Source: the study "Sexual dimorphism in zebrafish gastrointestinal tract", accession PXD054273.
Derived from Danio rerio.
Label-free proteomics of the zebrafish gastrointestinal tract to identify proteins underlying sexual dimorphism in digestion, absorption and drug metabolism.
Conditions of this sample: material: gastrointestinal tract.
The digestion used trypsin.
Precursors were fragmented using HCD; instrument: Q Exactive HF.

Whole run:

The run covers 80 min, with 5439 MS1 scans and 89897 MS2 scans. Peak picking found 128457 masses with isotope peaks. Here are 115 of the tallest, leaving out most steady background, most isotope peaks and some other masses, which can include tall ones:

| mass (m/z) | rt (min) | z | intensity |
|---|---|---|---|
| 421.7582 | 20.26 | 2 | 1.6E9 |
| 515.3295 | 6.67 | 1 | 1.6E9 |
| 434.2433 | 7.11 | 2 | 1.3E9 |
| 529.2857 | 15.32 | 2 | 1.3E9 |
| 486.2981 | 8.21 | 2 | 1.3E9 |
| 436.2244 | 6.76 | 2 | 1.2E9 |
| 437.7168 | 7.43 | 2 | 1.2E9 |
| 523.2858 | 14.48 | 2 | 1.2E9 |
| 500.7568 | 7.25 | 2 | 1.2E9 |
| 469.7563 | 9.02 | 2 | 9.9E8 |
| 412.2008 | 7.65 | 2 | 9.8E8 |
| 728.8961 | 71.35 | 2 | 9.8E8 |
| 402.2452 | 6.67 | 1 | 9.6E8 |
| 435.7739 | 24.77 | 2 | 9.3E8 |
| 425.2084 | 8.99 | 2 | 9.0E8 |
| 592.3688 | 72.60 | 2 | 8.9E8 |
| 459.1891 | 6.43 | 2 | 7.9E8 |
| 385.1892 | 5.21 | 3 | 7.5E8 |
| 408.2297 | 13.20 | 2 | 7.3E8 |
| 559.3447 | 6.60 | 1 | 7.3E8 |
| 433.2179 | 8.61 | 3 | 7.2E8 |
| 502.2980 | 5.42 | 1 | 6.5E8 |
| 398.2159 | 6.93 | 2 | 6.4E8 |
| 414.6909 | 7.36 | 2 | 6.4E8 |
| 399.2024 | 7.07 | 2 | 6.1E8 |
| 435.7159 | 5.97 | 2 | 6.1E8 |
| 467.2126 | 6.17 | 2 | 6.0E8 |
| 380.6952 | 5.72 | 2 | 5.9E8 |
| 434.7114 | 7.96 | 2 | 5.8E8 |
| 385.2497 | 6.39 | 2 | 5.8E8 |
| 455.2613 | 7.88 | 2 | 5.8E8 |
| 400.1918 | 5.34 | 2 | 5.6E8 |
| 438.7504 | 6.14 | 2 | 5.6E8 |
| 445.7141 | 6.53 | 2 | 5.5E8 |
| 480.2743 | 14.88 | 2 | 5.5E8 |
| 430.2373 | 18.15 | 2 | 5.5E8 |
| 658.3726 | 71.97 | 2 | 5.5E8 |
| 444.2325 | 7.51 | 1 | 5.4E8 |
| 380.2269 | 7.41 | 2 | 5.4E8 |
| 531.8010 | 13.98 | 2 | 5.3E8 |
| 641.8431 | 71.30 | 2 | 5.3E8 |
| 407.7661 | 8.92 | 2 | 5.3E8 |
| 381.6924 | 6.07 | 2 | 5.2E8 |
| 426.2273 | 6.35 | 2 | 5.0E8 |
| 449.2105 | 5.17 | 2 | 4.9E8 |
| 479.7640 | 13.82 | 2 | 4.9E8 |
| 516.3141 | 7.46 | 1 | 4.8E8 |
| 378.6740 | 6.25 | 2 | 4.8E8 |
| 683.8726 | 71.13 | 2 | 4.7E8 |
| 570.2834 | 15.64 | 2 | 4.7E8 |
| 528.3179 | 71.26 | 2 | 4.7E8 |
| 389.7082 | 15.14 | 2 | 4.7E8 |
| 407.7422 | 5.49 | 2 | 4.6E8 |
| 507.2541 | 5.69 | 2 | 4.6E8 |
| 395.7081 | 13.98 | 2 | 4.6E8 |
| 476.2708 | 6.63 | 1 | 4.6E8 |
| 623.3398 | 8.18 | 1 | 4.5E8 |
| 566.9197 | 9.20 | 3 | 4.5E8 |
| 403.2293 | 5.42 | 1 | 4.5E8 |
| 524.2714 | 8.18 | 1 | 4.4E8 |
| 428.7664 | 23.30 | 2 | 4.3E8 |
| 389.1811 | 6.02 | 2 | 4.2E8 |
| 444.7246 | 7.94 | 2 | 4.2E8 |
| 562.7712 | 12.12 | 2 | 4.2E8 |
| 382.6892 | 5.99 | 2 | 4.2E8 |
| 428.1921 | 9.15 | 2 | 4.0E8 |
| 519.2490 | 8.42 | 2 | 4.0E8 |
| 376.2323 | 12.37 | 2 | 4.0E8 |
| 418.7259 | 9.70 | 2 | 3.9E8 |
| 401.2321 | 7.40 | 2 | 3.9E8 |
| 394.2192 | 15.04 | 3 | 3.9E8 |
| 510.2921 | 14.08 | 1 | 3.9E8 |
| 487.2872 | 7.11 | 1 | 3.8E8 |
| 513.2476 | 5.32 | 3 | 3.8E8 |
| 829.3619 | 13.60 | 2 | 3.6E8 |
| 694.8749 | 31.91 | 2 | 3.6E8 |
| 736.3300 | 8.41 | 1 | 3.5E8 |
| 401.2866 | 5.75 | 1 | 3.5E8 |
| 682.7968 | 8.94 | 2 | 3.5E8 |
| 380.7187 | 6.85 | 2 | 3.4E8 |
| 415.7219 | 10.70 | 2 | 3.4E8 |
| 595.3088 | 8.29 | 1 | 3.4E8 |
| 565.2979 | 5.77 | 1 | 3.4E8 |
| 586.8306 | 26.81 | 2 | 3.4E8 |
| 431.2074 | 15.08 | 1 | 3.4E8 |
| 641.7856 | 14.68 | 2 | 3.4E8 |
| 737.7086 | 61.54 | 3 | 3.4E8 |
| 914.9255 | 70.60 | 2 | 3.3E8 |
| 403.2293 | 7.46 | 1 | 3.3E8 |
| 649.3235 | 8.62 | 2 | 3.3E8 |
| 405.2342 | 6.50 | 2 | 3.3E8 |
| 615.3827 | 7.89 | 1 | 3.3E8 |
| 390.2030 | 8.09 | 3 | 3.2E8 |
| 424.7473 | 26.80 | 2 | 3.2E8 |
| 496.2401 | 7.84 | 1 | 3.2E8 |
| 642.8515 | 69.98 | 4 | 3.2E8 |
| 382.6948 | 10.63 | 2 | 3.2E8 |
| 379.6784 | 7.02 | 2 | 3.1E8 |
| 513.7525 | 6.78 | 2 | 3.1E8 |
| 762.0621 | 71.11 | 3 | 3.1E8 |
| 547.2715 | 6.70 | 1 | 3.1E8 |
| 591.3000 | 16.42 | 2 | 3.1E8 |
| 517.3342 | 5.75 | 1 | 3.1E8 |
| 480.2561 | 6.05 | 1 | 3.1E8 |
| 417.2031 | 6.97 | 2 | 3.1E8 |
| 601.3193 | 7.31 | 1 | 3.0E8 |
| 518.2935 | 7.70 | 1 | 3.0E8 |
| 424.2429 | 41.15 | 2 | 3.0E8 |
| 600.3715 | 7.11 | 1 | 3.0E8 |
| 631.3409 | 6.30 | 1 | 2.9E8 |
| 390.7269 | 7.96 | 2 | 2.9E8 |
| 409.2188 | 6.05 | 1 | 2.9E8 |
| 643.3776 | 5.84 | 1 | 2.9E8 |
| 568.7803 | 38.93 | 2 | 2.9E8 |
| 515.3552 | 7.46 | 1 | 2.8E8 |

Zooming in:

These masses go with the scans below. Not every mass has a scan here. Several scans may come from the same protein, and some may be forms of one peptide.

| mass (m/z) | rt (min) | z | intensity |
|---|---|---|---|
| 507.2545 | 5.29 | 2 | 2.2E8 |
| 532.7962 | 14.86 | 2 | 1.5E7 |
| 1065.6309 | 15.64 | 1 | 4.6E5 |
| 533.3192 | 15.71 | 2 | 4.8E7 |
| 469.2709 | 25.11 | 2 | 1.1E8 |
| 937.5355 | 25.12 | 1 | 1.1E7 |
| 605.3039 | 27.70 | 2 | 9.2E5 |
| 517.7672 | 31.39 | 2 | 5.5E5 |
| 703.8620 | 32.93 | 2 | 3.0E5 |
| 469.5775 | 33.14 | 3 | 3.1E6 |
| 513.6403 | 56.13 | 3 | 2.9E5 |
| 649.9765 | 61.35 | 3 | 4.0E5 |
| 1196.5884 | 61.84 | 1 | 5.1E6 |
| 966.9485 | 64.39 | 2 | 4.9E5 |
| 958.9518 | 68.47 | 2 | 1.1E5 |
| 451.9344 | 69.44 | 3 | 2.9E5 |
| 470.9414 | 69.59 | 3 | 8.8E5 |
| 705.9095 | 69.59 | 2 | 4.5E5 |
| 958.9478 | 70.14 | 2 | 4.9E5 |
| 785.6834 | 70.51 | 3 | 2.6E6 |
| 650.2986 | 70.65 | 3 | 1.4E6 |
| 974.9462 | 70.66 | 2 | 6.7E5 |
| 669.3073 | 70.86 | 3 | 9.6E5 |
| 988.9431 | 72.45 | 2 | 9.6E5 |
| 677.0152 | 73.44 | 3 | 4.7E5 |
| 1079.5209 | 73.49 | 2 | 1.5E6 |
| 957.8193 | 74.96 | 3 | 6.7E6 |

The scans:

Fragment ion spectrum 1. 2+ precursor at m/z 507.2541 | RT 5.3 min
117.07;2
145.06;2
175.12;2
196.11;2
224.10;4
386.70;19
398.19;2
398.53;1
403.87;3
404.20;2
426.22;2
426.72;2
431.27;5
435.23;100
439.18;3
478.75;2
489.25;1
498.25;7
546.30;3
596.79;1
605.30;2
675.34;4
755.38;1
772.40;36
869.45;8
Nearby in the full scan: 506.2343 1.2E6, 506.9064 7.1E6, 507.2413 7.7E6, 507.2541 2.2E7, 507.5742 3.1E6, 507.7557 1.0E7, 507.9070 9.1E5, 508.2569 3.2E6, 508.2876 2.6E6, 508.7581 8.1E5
Annotation: y_7^2+ = 435.23, y_6 = 772.40, y_6^2+ = 386.70, y_7 = 869.45, precursor-H2O^2+ = 498.25, y_3 = 431.27, b_3-H2O = 224.10, y_5 = 675.34, y_4 = 546.30, PPED internal = 439.18, b_2 = 145.06, y_1 = 175.12, a_2 = 117.07, y_7-H2O^2+ = 426.22, y_7-NH3^2+ = 426.72, y_8^2+ = 478.75, y_6-NH3 = 755.38
Candidates:
1. GSPPEDKQR, confident, 99%

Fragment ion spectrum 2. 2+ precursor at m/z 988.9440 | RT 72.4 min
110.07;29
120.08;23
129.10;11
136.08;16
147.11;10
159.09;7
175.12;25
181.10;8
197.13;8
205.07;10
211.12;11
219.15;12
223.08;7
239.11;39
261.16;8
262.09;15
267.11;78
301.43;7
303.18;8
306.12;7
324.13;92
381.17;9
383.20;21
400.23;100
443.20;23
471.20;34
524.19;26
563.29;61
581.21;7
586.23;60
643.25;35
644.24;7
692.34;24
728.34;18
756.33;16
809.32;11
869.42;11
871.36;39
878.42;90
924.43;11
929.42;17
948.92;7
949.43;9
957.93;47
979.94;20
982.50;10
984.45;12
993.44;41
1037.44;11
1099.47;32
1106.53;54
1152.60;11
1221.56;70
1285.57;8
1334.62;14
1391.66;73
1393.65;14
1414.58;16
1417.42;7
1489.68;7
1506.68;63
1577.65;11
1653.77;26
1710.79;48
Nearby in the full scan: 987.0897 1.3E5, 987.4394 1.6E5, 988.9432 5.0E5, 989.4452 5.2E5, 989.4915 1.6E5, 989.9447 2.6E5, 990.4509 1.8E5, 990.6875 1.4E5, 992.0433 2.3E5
Annotation: y_4 = 400.23, b_3 = 324.13, y_7 = 878.42, b_2 = 267.11, y_12 = 1391.66, y_10 = 1221.56, y_13 = 1506.68, y_5 = 563.29, b_5 = 586.23, y_9 = 1106.53, y_15 = 1710.79, y_8 = 993.44, a_2 = 239.11, b_8 = 871.36, b_6 = 643.25, b_4 = 471.20, b_10 = 1099.47, imm H = 110.07, y_14 = 1653.77, y_1 = 175.12, y_6 = 692.34, a_4 = 443.20, imm F = 120.08, y_4-NH3 = 383.20, precursor-H2O^2+ = 979.94, a_7 = 728.34, b_12 = 1414.58, b_7 = 756.33, imm Y = 136.08, y_11 = 1334.62, b_9 = 984.45, y_16^2+ = 924.43, b_13 = 1577.65, y_3 = 303.18, b_11 = 1285.57, imm W = 159.09, b_3-H2O = 306.12, y_13-NH3 = 1489.68
Candidates:
1. [Formyl]-THGFDGLDLDWEYPGAR, fairly confident, 85%
2. anything else, doubtful, 15%

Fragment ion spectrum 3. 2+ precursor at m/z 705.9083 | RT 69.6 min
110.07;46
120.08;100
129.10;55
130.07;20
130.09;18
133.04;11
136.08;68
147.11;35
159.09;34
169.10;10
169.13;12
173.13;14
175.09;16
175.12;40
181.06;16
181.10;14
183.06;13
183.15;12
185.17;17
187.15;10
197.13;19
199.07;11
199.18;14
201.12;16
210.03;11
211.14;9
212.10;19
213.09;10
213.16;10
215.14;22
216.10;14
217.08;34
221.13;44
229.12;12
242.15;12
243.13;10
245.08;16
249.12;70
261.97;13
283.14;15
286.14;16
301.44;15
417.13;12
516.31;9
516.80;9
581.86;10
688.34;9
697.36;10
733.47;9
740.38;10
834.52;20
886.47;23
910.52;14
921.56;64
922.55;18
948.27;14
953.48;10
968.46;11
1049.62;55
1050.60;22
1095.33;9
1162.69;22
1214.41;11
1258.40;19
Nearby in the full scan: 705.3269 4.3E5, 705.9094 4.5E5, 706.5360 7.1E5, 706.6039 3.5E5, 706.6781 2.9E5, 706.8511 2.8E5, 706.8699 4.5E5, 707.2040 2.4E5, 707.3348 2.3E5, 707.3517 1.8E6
Annotation: imm F = 120.08, b_2 = 249.12, y_7 = 921.56, y_8 = 1049.62, a_2 = 221.13, y_1 = 175.12, y_9 = 1162.69, y_6 = 834.52, y_9^2+ = 581.86, y_8-NH3^2+ = 516.80, y_5 = 733.47, y_8-H2O^2+ = 516.31
Candidates:
1. TFIQSTIK[Carbamidomethyl]FLR, leaning, 70%
2. anything else, doubtful, 30%

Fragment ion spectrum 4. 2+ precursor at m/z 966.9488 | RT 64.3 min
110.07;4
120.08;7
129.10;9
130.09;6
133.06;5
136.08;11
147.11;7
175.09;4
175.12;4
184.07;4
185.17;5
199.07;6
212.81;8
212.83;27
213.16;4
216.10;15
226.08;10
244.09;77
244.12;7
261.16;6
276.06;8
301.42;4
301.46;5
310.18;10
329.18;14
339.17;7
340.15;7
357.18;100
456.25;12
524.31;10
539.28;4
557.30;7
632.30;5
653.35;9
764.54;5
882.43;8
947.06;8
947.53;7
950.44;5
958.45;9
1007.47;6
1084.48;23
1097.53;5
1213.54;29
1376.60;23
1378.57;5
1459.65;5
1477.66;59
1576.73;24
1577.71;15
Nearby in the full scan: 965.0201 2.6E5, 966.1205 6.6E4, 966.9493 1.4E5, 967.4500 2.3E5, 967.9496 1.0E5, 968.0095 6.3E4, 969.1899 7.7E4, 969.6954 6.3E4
Annotation: b_3 = 357.18, b_2 = 244.09, y_11 = 1477.66, y_9 = 1213.54, y_12 = 1576.73, y_8 = 1084.48, y_10 = 1376.60, a_2 = 216.10, a_3 = 329.18, b_4 = 456.25, imm Y = 136.08, y_2 = 310.18, y_4 = 524.31, b_2-H2O = 226.08, precursor-NH3^2+ = 958.45, y_5 = 653.35, y_1-H2O = 129.10, y_7 = 882.43, b_5 = 557.30, y_1 = 147.11, b_3-H2O = 339.17, b_3-NH3 = 340.15, y_1-NH3 = 130.09, LV-CO internal = 185.17, y_11-H2O = 1459.65, LV internal = 213.16, b_5-H2O = 539.28
Candidates:
1. NELVTYEW[Oxidation]NDETLYK, fairly confident, 90%

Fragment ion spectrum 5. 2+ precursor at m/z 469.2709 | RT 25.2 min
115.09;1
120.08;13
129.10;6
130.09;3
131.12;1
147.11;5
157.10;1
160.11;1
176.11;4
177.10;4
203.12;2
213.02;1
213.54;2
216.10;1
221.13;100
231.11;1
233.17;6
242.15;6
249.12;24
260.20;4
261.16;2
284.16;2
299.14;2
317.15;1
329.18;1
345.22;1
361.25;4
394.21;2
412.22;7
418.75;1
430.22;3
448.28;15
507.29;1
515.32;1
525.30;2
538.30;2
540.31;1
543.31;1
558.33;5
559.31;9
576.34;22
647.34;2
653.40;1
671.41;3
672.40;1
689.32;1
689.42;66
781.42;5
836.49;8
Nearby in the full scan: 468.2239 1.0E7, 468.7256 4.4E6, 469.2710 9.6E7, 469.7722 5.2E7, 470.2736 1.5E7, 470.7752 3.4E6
Annotation: a_2 = 221.13, y_6 = 689.42, b_2 = 249.12, y_5 = 576.34, y_4 = 448.28, imm F = 120.08, y_5-NH3 = 559.31, y_7 = 836.49, FI-CO internal = 233.17, y_1-H2O = 129.10, IQ internal = 242.15, y_5-H2O = 558.33, y_1 = 147.11, y_3 = 361.25, y_2 = 260.20, y_1-NH3 = 130.09, y_6-H2O = 671.41, QST-H2O internal = 299.14, FI internal = 261.16, y_7^2+ = 418.75, QST internal = 317.15, IQS internal = 329.18, y_6^2+ = 345.22, QS internal = 216.10, y_6-NH3 = 672.40, b_2-H2O = 231.11
Candidates:
1. TFIQSTIK, confident, 99%

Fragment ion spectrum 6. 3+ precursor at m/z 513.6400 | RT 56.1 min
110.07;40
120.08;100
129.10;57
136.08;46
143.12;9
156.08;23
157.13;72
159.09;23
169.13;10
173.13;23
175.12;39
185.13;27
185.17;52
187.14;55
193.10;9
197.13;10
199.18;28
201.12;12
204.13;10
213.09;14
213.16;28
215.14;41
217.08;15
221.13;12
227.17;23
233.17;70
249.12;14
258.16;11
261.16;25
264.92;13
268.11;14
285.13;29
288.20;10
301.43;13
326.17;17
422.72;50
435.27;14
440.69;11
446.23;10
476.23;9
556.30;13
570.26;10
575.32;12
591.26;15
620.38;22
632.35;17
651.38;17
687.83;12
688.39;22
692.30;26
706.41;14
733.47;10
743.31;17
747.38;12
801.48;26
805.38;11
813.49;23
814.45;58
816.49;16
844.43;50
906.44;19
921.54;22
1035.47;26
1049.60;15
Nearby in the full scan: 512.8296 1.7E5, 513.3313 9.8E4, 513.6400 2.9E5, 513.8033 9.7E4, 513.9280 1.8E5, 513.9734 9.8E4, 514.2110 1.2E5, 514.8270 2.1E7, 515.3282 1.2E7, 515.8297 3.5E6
Annotation: imm F = 120.08, y_1 = 175.12, y_7 = 921.54, y_4 = 620.38, y_6-H2O = 816.49, y_8 = 1049.60, y_3 = 435.27, y_5 = 733.47
Candidates:
1. KTFIQSTIK[Carbamidomethyl]FLR, leaning, 75%
2. anything else, doubtful, 25%

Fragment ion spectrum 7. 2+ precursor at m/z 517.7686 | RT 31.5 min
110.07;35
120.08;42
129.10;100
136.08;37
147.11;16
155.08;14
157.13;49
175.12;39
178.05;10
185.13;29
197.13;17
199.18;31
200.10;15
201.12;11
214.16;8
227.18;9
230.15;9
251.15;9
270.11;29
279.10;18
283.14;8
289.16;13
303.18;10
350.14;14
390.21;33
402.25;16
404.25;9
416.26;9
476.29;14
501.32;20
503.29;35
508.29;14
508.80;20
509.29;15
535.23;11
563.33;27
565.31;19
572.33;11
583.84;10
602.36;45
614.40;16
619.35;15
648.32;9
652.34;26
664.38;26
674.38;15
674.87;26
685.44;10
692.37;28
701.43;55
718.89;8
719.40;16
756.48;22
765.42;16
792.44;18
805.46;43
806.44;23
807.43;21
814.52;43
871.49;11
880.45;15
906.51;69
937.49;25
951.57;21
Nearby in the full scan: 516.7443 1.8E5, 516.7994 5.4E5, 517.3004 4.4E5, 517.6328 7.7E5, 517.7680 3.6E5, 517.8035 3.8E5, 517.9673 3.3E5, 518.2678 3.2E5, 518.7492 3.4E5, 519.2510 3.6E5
Annotation: none made
Candidates: unassigned
A peptide near this m/z would explain some peaks: YDAALVGAVR (2+), giving y_1 = 175.12, b_2 = 279.10, b_3 = 350.14, y_4 = 402.25, y_5 = 501.32, y_6 = 614.40, y_7 = 685.44

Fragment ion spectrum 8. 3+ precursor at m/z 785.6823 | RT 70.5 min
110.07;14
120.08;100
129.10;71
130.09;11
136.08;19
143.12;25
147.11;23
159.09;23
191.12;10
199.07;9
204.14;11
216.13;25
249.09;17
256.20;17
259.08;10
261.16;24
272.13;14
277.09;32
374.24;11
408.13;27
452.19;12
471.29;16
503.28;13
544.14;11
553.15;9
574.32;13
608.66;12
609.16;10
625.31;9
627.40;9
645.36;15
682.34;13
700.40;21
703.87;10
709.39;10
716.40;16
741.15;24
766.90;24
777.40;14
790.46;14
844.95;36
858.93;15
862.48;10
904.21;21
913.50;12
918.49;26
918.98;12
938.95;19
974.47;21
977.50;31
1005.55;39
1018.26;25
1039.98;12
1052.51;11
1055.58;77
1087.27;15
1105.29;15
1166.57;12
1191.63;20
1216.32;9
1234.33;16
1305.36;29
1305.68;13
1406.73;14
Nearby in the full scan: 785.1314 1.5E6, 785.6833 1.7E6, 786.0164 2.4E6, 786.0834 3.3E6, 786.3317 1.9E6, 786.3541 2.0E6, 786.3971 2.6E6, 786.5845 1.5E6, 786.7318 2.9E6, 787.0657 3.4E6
Annotation: imm F = 120.08, y_1-H2O = 129.10, y_9 = 1005.55, b_2 = 277.09, b_3 = 408.13, y_1 = 147.11, imm W = 159.09, y_16^2+ = 974.47, y_10 = 1191.63, imm Y = 136.08, y_15^2+ = 938.95, a_2 = 249.09, y_5 = 471.29, y_14^2+ = 858.93, y_7 = 790.46, y_12 = 1406.73, y_13^2+ = 777.40, y_11 = 1305.68, y_9^2+ = 503.28, y_17^2+ = 1039.98, y_1-NH3 = 130.09, y_4 = 374.24, y_2 = 204.14, b_2-H2O = 259.08, y_12^2+ = 703.87, y_6 = 627.40
Candidates:
1. M[Oxidation]EMAC[Carbamidomethyl]YFTNWSQYRPGIGK, confident, 99%

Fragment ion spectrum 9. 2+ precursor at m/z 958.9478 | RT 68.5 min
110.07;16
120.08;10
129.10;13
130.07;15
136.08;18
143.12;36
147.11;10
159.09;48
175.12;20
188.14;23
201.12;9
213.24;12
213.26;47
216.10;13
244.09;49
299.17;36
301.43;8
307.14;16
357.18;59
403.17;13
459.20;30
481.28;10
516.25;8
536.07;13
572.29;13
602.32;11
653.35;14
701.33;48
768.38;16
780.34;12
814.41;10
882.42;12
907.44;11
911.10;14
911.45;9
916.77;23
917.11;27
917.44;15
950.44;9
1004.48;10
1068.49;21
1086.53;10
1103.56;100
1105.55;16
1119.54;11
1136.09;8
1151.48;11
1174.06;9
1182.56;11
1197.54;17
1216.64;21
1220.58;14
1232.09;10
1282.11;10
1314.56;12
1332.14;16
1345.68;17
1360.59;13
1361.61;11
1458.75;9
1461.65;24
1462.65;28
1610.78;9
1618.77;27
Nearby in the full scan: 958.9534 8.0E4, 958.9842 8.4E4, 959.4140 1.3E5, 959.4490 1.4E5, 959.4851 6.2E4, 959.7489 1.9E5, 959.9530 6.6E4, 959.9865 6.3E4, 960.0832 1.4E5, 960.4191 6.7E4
Against scan 4, the neutral mass is about 16.00 Da lighter. The peaks in common include that scan's b_2, b_3, y_1, y_5 and y_7. Moved by the same mass: scan 4's y_8 to 1068.49, y_9 to 1197.54, y_10 to 1360.59, y_11 to 1461.65.
Annotation: b_3 = 357.18, b_2 = 244.09, imm W = 159.09, y_11 isotope = 1462.65, y_11 = 1461.65, y_8 = 1068.49, imm Y = 136.08, y_9 = 1197.54, y_6 = 768.38, y_5 = 653.35, y_1-H2O = 129.10, y_10 = 1360.59, a_2 = 216.10, y_7 = 882.42, y_1 = 147.11, precursor-NH3^2+ = 950.44
Candidates:
1. NELVTYEWNDETLYK, confident, 99%

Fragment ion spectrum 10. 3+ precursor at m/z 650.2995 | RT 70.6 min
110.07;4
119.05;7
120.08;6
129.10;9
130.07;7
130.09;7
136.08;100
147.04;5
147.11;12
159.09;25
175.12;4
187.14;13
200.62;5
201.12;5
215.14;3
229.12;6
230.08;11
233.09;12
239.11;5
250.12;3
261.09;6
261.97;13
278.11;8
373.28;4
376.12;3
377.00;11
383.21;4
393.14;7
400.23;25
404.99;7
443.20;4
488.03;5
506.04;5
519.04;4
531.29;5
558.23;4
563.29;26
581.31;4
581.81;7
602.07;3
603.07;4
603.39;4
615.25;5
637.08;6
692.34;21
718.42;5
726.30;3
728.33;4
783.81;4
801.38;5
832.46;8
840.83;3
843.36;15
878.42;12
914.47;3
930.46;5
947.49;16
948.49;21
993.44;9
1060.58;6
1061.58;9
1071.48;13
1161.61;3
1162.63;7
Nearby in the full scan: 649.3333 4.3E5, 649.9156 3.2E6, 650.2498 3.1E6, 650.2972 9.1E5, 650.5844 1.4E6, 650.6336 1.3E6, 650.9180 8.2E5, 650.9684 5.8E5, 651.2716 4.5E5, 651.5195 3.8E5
Relative to scan 2, this peptide measures about 28.00 Da lighter. The peaks in common include scan 2's y_1, y_4, y_5, y_6, y_7 and y_8. Shifted by that mass: that scan's b_2 to 239.11, b_4 to 443.20, b_5 to 558.23, b_6 to 615.25, b_7 to 728.33.
Annotation: imm Y = 136.08, y_5 = 563.29, imm W = 159.09, y_4 = 400.23, y_6 = 692.34, b_8 = 843.36, b_10 = 1071.48, y_7 = 878.42, y_8 = 993.44, imm F = 120.08, LD internal = 229.12, b_6 = 615.25, b_2 = 239.11, LD-CO internal = 201.12, y_4^2+ = 200.62, b_7 = 728.33, imm H = 110.07, y_1 = 175.12, b_5 = 558.23, y_4-NH3 = 383.21, b_4 = 443.20
Candidates:
1. THGFDGLDLDWEYPGAR, confident, 99%

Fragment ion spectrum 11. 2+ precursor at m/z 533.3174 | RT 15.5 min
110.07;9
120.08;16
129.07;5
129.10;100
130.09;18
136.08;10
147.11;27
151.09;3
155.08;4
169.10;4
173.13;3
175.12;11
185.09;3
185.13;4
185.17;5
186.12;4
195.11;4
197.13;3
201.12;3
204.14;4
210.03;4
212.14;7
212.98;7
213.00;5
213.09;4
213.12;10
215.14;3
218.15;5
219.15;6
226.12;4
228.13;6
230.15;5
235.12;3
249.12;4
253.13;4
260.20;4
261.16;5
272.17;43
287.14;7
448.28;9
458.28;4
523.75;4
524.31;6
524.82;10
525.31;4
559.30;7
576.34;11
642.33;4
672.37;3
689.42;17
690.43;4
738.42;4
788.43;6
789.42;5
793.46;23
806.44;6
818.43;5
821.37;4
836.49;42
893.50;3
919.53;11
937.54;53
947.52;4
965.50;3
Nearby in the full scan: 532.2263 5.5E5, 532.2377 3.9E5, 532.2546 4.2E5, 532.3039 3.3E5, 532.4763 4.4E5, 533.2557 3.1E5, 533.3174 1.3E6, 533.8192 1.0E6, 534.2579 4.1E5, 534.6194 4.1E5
Relative to scan 5, the neutral mass is about 128.09 Da heavier. Shared peaks include that scan's y_1, y_2, y_4, y_5, y_6 and y_7.
Annotation: y_1-H2O = 129.10, y_8 = 937.54, y_7 = 836.49, y_1 = 147.11, y_1-NH3 = 130.09, y_6 = 689.42, imm F = 120.08, y_5 = 576.34, b_8 = 919.53, b_2-NH3 = 213.12, y_4 = 448.28, b_2-H2O = 212.14, b_7 = 806.44, precursor-H2O^2+ = 524.31, b_7-H2O = 788.43, b_2 = 230.15, b_7-NH3 = 789.42, FI internal = 261.16, y_2 = 260.20, TF internal = 249.12, TI-H2O internal = 197.13, TI internal = 215.14
Candidates:
1. KTFIQSTIK, confident, 99%

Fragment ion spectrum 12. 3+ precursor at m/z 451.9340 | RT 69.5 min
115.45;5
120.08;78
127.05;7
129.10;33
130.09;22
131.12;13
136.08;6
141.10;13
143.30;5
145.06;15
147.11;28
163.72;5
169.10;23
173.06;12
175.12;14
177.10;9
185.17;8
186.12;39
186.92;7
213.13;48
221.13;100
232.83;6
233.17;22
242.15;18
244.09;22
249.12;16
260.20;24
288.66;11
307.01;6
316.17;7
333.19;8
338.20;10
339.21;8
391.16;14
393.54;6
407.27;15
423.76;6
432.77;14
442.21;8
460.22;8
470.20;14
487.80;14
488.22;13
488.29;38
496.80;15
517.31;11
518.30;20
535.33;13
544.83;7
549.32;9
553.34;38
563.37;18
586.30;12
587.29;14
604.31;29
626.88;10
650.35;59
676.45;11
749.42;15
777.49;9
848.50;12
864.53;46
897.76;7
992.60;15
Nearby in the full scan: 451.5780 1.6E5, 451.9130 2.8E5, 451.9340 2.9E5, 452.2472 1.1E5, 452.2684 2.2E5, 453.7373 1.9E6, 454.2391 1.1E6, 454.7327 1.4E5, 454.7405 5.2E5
Against scan 5, the neutral mass is about 416.25 Da heavier. Shared peaks include scan 5's b_2. Moved by the same mass: that scan's y_1 to 563.37 (y_4 here), y_2 to 676.45 (y_5 here), y_3 to 777.49 (y_6 here), y_4 to 864.53 (y_7 here), y_5 to 992.60 (y_8 here).
Annotation: a_2 = 221.13, imm F = 120.08, y_7 = 864.53, y_9^2+ = 553.34, y_8-NH3^2+ = 488.29, y_4 = 563.37, b_2 = 249.12, y_8^2+ = 496.80, y_8 = 992.60, y_7^2+ = 432.77, y_1 = 175.12, y_8-H2O^2+ = 487.80, y_5 = 676.45, y_10^2+ = 626.88, y_6 = 777.49, y_9-NH3^2+ = 544.83, y_7-H2O^2+ = 423.76
Candidates:
1. TFIQSTIKFLR, confident, 99%

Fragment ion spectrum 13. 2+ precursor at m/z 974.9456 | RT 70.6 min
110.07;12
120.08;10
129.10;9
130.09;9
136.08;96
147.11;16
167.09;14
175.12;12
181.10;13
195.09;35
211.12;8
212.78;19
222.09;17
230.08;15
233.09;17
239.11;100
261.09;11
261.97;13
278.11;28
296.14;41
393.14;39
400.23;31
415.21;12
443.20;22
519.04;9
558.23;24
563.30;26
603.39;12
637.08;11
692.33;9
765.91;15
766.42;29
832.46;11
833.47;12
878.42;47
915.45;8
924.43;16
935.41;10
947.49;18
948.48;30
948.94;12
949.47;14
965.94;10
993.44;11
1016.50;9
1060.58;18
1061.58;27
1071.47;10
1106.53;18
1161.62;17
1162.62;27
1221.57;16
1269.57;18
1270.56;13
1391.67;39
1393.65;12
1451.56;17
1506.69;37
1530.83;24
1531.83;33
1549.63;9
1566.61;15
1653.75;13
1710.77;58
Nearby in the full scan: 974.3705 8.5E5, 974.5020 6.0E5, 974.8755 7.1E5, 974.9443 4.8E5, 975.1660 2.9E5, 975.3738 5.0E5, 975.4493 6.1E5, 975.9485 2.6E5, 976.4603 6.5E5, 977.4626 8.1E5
Same neutral mass as scan 10, in a different charge state and at about the same time. The peaks in common include scan 10's b_5, b_10, y_1, y_4, y_5, y_6, y_7 and y_8.
Annotation: b_2 = 239.11, imm Y = 136.08, y_15 = 1710.77, y_7 = 878.42, b_3 = 296.14, y_12 = 1391.67, y_13 = 1506.69, HG internal = 195.09, y_4 = 400.23, y_5 = 563.30, b_5 = 558.23, b_4 = 443.20, y_9 = 1106.53, y_16^2+ = 924.43, y_10 = 1221.57, HG-CO internal = 167.09, y_14 = 1653.75, a_4 = 415.21, y_1 = 175.12, imm H = 110.07, y_8 = 993.44, imm F = 120.08, precursor-H2O^2+ = 965.94, b_10 = 1071.47, b_13 = 1549.63, y_6 = 692.33, a_2 = 211.12
Candidates:
1. THGFDGLDLDWEYPGAR, confident, 99%

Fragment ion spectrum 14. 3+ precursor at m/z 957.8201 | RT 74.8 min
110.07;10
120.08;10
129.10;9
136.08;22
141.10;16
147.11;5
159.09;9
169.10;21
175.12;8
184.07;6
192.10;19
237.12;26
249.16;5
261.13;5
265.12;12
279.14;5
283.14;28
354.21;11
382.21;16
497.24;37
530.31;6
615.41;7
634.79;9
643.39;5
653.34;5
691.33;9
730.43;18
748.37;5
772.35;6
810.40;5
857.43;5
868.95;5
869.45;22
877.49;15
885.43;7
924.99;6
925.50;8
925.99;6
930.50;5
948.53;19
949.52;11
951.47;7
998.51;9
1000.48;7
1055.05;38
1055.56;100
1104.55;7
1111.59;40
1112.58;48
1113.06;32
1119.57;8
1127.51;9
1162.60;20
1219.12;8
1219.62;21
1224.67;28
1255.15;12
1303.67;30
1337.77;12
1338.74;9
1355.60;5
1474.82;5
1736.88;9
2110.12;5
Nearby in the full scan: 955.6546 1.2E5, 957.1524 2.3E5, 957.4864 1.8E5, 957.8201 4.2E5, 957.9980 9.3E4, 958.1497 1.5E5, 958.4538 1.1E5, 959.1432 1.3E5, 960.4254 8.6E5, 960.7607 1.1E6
Annotation: y_17^2+ isotope = 1055.56, y_18^2+ = 1112.58, y_9 = 1111.59, y_17^2+ = 1055.05, PANVD internal = 497.24, y_10 = 1224.67, PAN internal = 283.14, a_2 = 237.12, imm Y = 136.08, y_20^2+ isotope = 1219.62, y_8 = 948.53, y_6 = 730.43, PANV internal = 382.21, y_7 = 877.49, y_11 = 1337.77, b_2 = 265.12, imm H = 110.07, imm F = 120.08, y_1 = 175.12, y_20^2+ = 1219.12, y_15^2+ isotope = 925.50, precursor-NH3^3+ = 951.47, y_4 = 530.31, PYLC[Carbamidomethyl]TH internal = 772.35, y_15^2+ = 924.99, y_5 = 643.39, y_12 = 1474.82, y_8-H2O = 930.50
Candidates:
1. YTPANVDPYLC[Carbamidomethyl]THLIYAFSIINQR isolated at M+2, leaning, 80%
2. YTPAN[Deamidated]VDPYLC[Carbamidomethyl]THLIYAFSIINQR isolated at M+1, doubtful, 15%

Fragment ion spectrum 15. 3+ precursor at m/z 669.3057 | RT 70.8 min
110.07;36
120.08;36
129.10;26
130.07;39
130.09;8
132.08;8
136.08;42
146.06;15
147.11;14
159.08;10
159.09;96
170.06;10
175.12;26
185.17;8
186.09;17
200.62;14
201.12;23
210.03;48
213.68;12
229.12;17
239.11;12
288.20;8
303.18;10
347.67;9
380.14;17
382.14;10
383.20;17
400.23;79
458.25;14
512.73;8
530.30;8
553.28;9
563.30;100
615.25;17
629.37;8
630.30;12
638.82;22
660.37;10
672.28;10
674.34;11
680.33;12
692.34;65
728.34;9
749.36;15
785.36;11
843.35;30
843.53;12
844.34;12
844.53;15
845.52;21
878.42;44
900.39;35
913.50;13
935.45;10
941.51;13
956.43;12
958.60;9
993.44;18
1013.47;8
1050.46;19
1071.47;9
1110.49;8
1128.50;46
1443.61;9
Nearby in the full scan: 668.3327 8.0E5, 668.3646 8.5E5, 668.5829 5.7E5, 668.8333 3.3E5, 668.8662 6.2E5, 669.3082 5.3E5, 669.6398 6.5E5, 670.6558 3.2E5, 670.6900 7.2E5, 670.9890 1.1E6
Compared with scan 10, this peptide measures about 57.02 Da heavier. The peaks in common include scan 10's b_2, y_1, y_4, y_4^2+, y_5, y_6, y_7 and y_8. Moved by the same mass: scan 10's b_5 to 615.25, b_6 to 672.28, b_7 to 785.36, b_8 to 900.39, b_10 to 1128.50.
Annotation: y_5 = 563.30, imm W = 159.09, y_4 = 400.23, y_6 = 692.34, b_10 = 1128.50, y_7 = 878.42, imm Y = 136.08, imm H = 110.07, imm F = 120.08, b_8 = 900.39, y_1 = 175.12, LD-CO internal = 201.12, y_8 = 993.44, LD internal = 229.12, y_4-NH3 = 383.20, b_5 = 615.25, y_4^2+ = 200.62, b_2 = 239.11, b_7 = 785.36, b_6 = 672.28, y_3 = 303.18, b_12 = 1443.61, b_10-H2O = 1110.49, b_9 = 1013.47
Candidates:
1. THGFD[Carbamidomethyl]GLDLDWEYPGAR, tentative, 60%
2. THGFDGLD[Carbamidomethyl]LDWEYPGAR, doubtful, 5%
3. anything else, doubtful, 35%

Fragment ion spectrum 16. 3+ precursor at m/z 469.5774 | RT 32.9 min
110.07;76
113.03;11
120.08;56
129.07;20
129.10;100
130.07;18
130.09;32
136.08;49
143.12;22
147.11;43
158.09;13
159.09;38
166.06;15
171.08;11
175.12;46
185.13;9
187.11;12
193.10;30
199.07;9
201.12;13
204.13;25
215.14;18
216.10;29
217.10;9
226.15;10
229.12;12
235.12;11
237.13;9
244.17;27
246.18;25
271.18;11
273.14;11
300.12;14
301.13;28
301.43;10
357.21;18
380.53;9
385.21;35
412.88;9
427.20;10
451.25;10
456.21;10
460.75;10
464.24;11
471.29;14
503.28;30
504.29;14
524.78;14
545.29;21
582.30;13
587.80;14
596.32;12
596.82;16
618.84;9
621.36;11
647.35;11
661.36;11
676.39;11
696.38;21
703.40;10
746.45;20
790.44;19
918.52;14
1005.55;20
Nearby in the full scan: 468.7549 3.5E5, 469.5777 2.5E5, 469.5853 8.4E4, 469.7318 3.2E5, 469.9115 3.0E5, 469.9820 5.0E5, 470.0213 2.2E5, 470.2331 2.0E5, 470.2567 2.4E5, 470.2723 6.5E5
Compared with scan 8, the neutral mass is about 948.31 Da lighter. The peaks in common include that scan's y_1, y_2, y_5, y_9 and y_9^2+.
Annotation: y_1-H2O = 129.10, imm Y = 136.08, y_1 = 147.11, imm W = 159.09, y_1-NH3 = 130.09, y_9^2+ = 503.28, b_2 = 216.10, y_2 = 204.13, y_9 = 1005.55, y_4-NH3 = 357.21, y_10^2+ isotope = 596.82, y_5 = 471.29, y_8 = 918.52, y_10-NH3^2+ = 587.80, y_2-NH3 = 187.11, y_10^2+ = 596.32, y_8-NH3^2+ = 451.25, b_2-NH3 = 199.07
Candidates:
1. TNWSQYRPGIGK, confident, 99%

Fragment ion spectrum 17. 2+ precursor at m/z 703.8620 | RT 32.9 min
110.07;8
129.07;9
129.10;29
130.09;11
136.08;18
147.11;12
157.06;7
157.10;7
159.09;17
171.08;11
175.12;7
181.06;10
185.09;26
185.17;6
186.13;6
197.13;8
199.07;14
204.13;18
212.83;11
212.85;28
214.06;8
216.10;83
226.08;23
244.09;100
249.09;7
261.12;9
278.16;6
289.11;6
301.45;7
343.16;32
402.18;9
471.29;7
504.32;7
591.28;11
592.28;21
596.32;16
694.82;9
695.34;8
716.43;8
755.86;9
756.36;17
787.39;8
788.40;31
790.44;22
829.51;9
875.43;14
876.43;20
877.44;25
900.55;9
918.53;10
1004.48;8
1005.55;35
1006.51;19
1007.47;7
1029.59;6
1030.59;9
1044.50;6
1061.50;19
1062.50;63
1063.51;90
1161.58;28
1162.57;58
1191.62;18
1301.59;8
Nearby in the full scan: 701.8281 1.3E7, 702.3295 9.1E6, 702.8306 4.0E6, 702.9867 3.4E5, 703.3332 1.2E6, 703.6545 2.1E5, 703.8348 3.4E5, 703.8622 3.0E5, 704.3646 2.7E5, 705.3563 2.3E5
The same neutral mass as scan 16, in a different charge state and at about the same time. Shared peaks include that scan's b_2, y_1, y_2, y_5, y_8, y_9 and y_10^2+.
Annotation: b_2 = 216.10, y_9 = 1005.55, y_1-H2O = 129.10, y_2 = 204.13, imm Y = 136.08, y_10 = 1191.62, imm W = 159.09, y_10^2+ = 596.32, b_2-NH3 = 199.07, y_1 = 147.11, y_1-NH3 = 130.09, y_8 = 918.53, b_3 = 402.18, y_5 = 471.29, y_2-H2O = 186.13
Candidates:
1. TNWSQYRPGIGK, confident, 99%

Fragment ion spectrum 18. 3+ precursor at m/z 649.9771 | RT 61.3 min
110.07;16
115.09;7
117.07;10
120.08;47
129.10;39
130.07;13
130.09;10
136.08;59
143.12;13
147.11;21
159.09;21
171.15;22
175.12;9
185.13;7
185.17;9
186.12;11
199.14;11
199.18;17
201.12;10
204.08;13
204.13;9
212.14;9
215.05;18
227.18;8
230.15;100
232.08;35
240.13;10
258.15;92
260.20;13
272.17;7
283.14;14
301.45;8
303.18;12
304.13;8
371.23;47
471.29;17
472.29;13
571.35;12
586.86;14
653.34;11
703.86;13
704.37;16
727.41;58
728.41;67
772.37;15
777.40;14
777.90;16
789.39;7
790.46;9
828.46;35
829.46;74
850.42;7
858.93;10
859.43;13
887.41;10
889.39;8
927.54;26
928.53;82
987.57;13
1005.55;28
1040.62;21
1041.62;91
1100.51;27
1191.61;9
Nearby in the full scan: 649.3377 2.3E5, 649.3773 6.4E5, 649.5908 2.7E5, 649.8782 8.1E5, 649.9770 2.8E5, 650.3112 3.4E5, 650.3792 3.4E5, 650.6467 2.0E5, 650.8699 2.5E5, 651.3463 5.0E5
Compared with scan 16, the neutral mass is about 541.20 Da heavier. The peaks in common include scan 16's y_1, y_2, y_5 and y_9.
Annotation: imm Y = 136.08, imm F = 120.08, y_1-H2O = 129.10, b_2 = 232.08, y_9 = 1005.55, imm W = 159.09, y_1 = 147.11, y_5 = 471.29, y_13^2+ isotope = 777.90, y_12^2+ isotope = 704.37, y_13^2+ = 777.40, y_14^2+ isotope = 859.43, y_12^2+ = 703.86, a_2 = 204.08, y_2-H2O = 186.12, y_11^2+ = 653.34, y_14^2+ = 858.93, y_1-NH3 = 130.09, y_2 = 204.13, y_7 = 790.46, y_14-NH3^2+ = 850.42
Candidates:
1. AC[Carbamidomethyl]YFTNWSQYRPGIGK, confident, 99%

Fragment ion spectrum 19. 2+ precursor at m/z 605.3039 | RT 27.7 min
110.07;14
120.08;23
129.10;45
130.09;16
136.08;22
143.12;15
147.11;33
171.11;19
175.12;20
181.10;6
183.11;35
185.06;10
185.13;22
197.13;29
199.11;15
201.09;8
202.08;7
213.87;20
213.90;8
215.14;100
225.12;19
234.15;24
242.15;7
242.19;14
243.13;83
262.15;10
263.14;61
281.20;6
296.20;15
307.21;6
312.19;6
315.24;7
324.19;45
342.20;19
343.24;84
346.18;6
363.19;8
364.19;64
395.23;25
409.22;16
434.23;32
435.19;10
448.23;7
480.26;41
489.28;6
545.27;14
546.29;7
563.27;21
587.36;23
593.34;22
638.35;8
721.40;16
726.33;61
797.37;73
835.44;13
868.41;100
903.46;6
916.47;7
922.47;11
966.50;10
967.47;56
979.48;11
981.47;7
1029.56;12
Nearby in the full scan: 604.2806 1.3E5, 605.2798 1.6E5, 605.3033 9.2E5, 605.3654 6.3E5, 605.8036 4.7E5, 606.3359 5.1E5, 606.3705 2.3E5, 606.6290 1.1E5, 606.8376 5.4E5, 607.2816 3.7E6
Annotation: y_8 = 868.41, a_2 = 215.14, b_2 = 243.13, y_7 = 797.37, y_6 = 726.33, y_9 = 967.47, y_1-H2O = 129.10, b_3-H2O = 324.19, y_1 = 147.11, y_4 = 434.23, b_4-H2O = 395.23, y_2 = 234.15, imm Y = 136.08, y_5 = 563.27, b_3 = 342.20, b_2-H2O = 225.12, VA internal = 171.11, y_1-NH3 = 130.09, VA-CO internal = 143.12, AAYE internal = 435.19, y_3 = 363.19, EA internal = 201.09, VAA internal = 242.15
Candidates:
1. ELVAAYEAESK, confident, 99%

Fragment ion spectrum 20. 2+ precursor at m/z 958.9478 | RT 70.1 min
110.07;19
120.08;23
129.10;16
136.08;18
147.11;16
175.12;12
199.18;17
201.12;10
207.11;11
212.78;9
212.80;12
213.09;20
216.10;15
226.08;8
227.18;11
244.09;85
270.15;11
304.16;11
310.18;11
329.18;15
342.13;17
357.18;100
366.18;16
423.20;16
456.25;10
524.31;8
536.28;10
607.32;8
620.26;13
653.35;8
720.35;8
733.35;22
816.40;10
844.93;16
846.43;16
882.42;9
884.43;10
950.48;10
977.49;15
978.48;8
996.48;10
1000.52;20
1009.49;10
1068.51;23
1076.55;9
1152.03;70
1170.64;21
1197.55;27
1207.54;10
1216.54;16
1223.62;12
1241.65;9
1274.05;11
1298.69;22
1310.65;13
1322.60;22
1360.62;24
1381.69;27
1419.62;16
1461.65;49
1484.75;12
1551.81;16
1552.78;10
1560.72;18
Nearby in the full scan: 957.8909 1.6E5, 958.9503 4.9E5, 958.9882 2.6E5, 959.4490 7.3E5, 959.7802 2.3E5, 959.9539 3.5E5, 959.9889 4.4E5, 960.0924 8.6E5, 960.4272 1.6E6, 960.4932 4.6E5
The same precursor as scan 9, but 2 min later. Shared peaks include scan 9's b_3, y_1, y_5, y_7, y_8, y_9, y_10 and y_11.
Annotation: b_3 = 357.18, b_2 = 244.09, y_11 = 1461.65, y_9 = 1197.55, y_10 = 1360.62, y_8 = 1068.51, imm Y = 136.08, y_12 = 1560.72, y_1 = 147.11, y_1-H2O = 129.10, a_2 = 216.10, a_3 = 329.18, y_2 = 310.18, b_4 = 456.25, y_7 = 882.42, y_4 = 524.31, y_5 = 653.35, b_2-H2O = 226.08
Candidates:
1. NELVTYEWNDETLYK, confident, 99%
Looks chimeric with: FSPDEPVFRPDGNSC[Carbamidomethyl]YYILSNDER (3+), giving y_1 = 175.12, y_2 = 304.16, y_5 = 620.26, y_6 = 733.35, y_7 = 846.43, y_11 = 1419.62

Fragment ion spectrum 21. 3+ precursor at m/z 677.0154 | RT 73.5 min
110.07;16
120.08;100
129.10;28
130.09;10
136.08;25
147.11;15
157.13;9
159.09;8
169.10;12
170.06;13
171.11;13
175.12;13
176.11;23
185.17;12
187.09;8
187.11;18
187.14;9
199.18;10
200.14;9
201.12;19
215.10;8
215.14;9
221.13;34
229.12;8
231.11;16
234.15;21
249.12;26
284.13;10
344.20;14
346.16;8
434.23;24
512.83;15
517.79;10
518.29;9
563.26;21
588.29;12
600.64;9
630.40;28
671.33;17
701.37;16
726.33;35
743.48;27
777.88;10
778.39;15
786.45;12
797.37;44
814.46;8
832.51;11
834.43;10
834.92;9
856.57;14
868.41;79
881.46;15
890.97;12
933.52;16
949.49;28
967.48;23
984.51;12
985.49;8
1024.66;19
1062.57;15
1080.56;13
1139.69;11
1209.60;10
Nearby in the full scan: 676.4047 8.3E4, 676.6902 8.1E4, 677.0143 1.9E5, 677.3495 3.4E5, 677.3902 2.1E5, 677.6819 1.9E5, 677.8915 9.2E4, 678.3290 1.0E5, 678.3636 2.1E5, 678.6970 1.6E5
Against scan 19, this peptide measures about 819.43 Da heavier. Shared peaks include scan 19's y_1, y_2, y_4, y_5, y_6, y_7, y_8 and y_9. Shifted by that mass: scan 19's b_2 to 1062.57 (b_8 here).
Annotation: imm F = 120.08, y_8 = 868.41, y_7 = 797.37, y_6 = 726.33, a_2 = 221.13, b_7 = 949.49, y_1-H2O = 129.10, b_2 = 249.12, imm Y = 136.08, y_4 = 434.23, y_9 = 967.48, y_2 = 234.15, y_5 = 563.26, b_2-H2O = 231.11, y_13^2+ isotope = 778.39, b_8 = 1062.57, y_1 = 147.11, b_3-H2O = 344.20, y_10 = 1080.56, VA internal = 171.11, y_15^2+ = 890.97, LC[Carbamidomethyl]K[Carbamidomethyl]E internal = 588.29, y_1-NH3 = 130.09, y_11 = 1209.60, y_13^2+ = 777.88, y_14^2+ = 834.43, TL-CO internal = 187.14, TL internal = 215.14, y_3-NH3 = 346.16
Candidates:
1. FTLLC[Carbamidomethyl]K[Carbamidomethyl]ELVAAYEAESK, leaning, 80%
2. FTLLC[Carbamidomethyl]KE[Carbamidomethyl]LVAAYEAESK, doubtful, 10%

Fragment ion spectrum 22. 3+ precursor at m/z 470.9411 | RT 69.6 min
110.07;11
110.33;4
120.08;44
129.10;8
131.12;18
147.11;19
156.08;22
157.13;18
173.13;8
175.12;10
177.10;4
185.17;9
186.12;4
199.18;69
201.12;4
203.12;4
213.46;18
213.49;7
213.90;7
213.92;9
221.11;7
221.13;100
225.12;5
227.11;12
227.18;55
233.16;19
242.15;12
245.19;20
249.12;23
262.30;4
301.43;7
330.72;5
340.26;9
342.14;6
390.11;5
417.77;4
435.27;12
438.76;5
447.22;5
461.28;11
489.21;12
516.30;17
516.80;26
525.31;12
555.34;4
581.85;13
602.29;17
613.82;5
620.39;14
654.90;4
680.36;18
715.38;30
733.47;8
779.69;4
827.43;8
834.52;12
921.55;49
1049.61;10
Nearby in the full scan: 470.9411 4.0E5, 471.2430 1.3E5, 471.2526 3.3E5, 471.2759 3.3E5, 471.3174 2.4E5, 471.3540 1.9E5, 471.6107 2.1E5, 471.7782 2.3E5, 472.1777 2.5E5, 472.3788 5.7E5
Compared with scan 12, the neutral mass is about 57.02 Da heavier. Recurring here: that scan's b_2 and y_1. Moved by the same mass, divided by the ion's charge: scan 12's y_4 to 620.39, y_5 to 733.47, y_6 to 834.52, y_7 to 921.55, y_7^2+ to 461.28.
Annotation: a_2 = 221.13, y_7 = 921.55, imm F = 120.08, y_8-NH3^2+ = 516.80, b_2 = 249.12, y_8-H2O^2+ = 516.30, y_4 = 620.39, y_9^2+ = 581.85, y_8^2+ = 525.31, y_3 = 435.27, y_6 = 834.52, IQ internal = 242.15, y_7^2+ = 461.28, y_8 = 1049.61, y_1 = 175.12, y_5 = 733.47, y_6^2+ = 417.77
Candidates:
1. TFIQSTIK[Carbamidomethyl]FLR, fairly confident, 90%

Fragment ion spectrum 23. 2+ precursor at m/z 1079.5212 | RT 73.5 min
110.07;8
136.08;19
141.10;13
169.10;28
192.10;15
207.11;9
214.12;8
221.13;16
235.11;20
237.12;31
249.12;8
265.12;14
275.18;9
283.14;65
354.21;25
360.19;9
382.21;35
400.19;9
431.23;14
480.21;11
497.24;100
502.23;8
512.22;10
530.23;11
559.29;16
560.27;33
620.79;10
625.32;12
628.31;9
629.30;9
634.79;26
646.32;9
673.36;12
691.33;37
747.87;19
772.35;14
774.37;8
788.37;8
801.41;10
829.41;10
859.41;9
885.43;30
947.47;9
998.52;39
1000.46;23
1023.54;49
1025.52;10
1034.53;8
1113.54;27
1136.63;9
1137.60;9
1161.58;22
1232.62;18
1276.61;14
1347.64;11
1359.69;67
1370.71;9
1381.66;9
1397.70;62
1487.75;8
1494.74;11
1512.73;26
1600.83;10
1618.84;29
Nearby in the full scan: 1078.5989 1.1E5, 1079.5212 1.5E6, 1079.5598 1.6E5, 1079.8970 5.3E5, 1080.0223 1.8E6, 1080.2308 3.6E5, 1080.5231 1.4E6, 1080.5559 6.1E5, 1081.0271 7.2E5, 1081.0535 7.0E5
Annotation: y_11 = 1397.70, y_2 = 237.12, y_12 = 1512.73, imm Y = 136.08, b_2 = 265.12, b_5-NH3 = 530.23, b_6 = 646.32, y_3 = 400.19, y_16^2+ = 947.47, b_6-NH3 = 629.30, b_6-H2O = 628.31, imm H = 110.07
Candidates:
1. YTPANVDPYLC[Carbamidomethyl]THLIYAF, fairly confident, 85%
2. anything else, doubtful, 15%

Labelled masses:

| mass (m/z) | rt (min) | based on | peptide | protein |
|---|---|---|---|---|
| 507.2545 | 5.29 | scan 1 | GSPPEDKQR | chia.3 |
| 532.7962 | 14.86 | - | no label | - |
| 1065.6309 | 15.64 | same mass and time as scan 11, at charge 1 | KTFIQSTIK | chia.3 |
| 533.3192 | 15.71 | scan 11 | KTFIQSTIK | chia.3 |
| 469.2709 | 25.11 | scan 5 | TFIQSTIK | chia.3 |
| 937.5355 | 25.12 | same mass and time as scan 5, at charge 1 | TFIQSTIK | chia.3 |
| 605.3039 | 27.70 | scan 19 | ELVAAYEAESK | chia.3 |
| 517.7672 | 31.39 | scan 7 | no label | - |
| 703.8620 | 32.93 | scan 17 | TNWSQYRPGIGK | chia.3 |
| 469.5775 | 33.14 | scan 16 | TNWSQYRPGIGK | chia.3 |
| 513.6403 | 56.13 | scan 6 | KTFIQSTIK[Carbamidomethyl]FLR (uncertain) | chia.3, if the peptide is right |
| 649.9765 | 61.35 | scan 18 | AC[Carbamidomethyl]YFTNWSQYRPGIGK | chia.3 |
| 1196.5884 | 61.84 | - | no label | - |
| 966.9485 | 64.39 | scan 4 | NELVTYEW[Oxidation]NDETLYK | chia.3 |
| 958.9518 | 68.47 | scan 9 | NELVTYEWNDETLYK | chia.3 |
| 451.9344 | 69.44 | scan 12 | TFIQSTIKFLR | chia.3 |
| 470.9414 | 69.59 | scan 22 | TFIQSTIK[Carbamidomethyl]FLR | chia.3 |
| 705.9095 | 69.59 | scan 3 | TFIQSTIK[Carbamidomethyl]FLR (uncertain) | chia.3, if the peptide is right |
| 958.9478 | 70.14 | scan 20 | NELVTYEWNDETLYK | chia.3 |
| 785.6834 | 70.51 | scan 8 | M[Oxidation]EMAC[Carbamidomethyl]YFTNWSQYRPGIGK | chia.3 |
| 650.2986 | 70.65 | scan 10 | THGFDGLDLDWEYPGAR | chia.3 |
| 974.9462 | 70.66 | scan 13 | THGFDGLDLDWEYPGAR | chia.3 |
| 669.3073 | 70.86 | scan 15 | THGFD[Carbamidomethyl]GLDLDWEYPGAR (uncertain) | chia.3, if the peptide is right |
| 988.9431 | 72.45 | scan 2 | [Formyl]-THGFDGLDLDWEYPGAR | chia.3 |
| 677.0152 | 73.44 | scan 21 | FTLLC[Carbamidomethyl]K[Carbamidomethyl]ELVAAYEAESK (site uncertain) | chia.3 |
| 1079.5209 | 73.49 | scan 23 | YTPANVDPYLC[Carbamidomethyl]THLIYAF | chia.3 |
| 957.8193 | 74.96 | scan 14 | YTPANVDPYLC[Carbamidomethyl]THLIYAFSIINQR isolated at M+2 (uncertain) | chia.3 |

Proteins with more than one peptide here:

- Scans 1, 2, 4, 5, 8, 9, 10, 11, 12, 13, 14, 16, 17, 18, 19, 20, 21, 22 and 23: 13 peptides of Chitinase, acidic.3 isoform X1 (chia.3, A0AC58GPZ0). These scans cover residues 21-78 and 117-171 of its 471 residues. Scans 3, 6 and 15 may belong here too.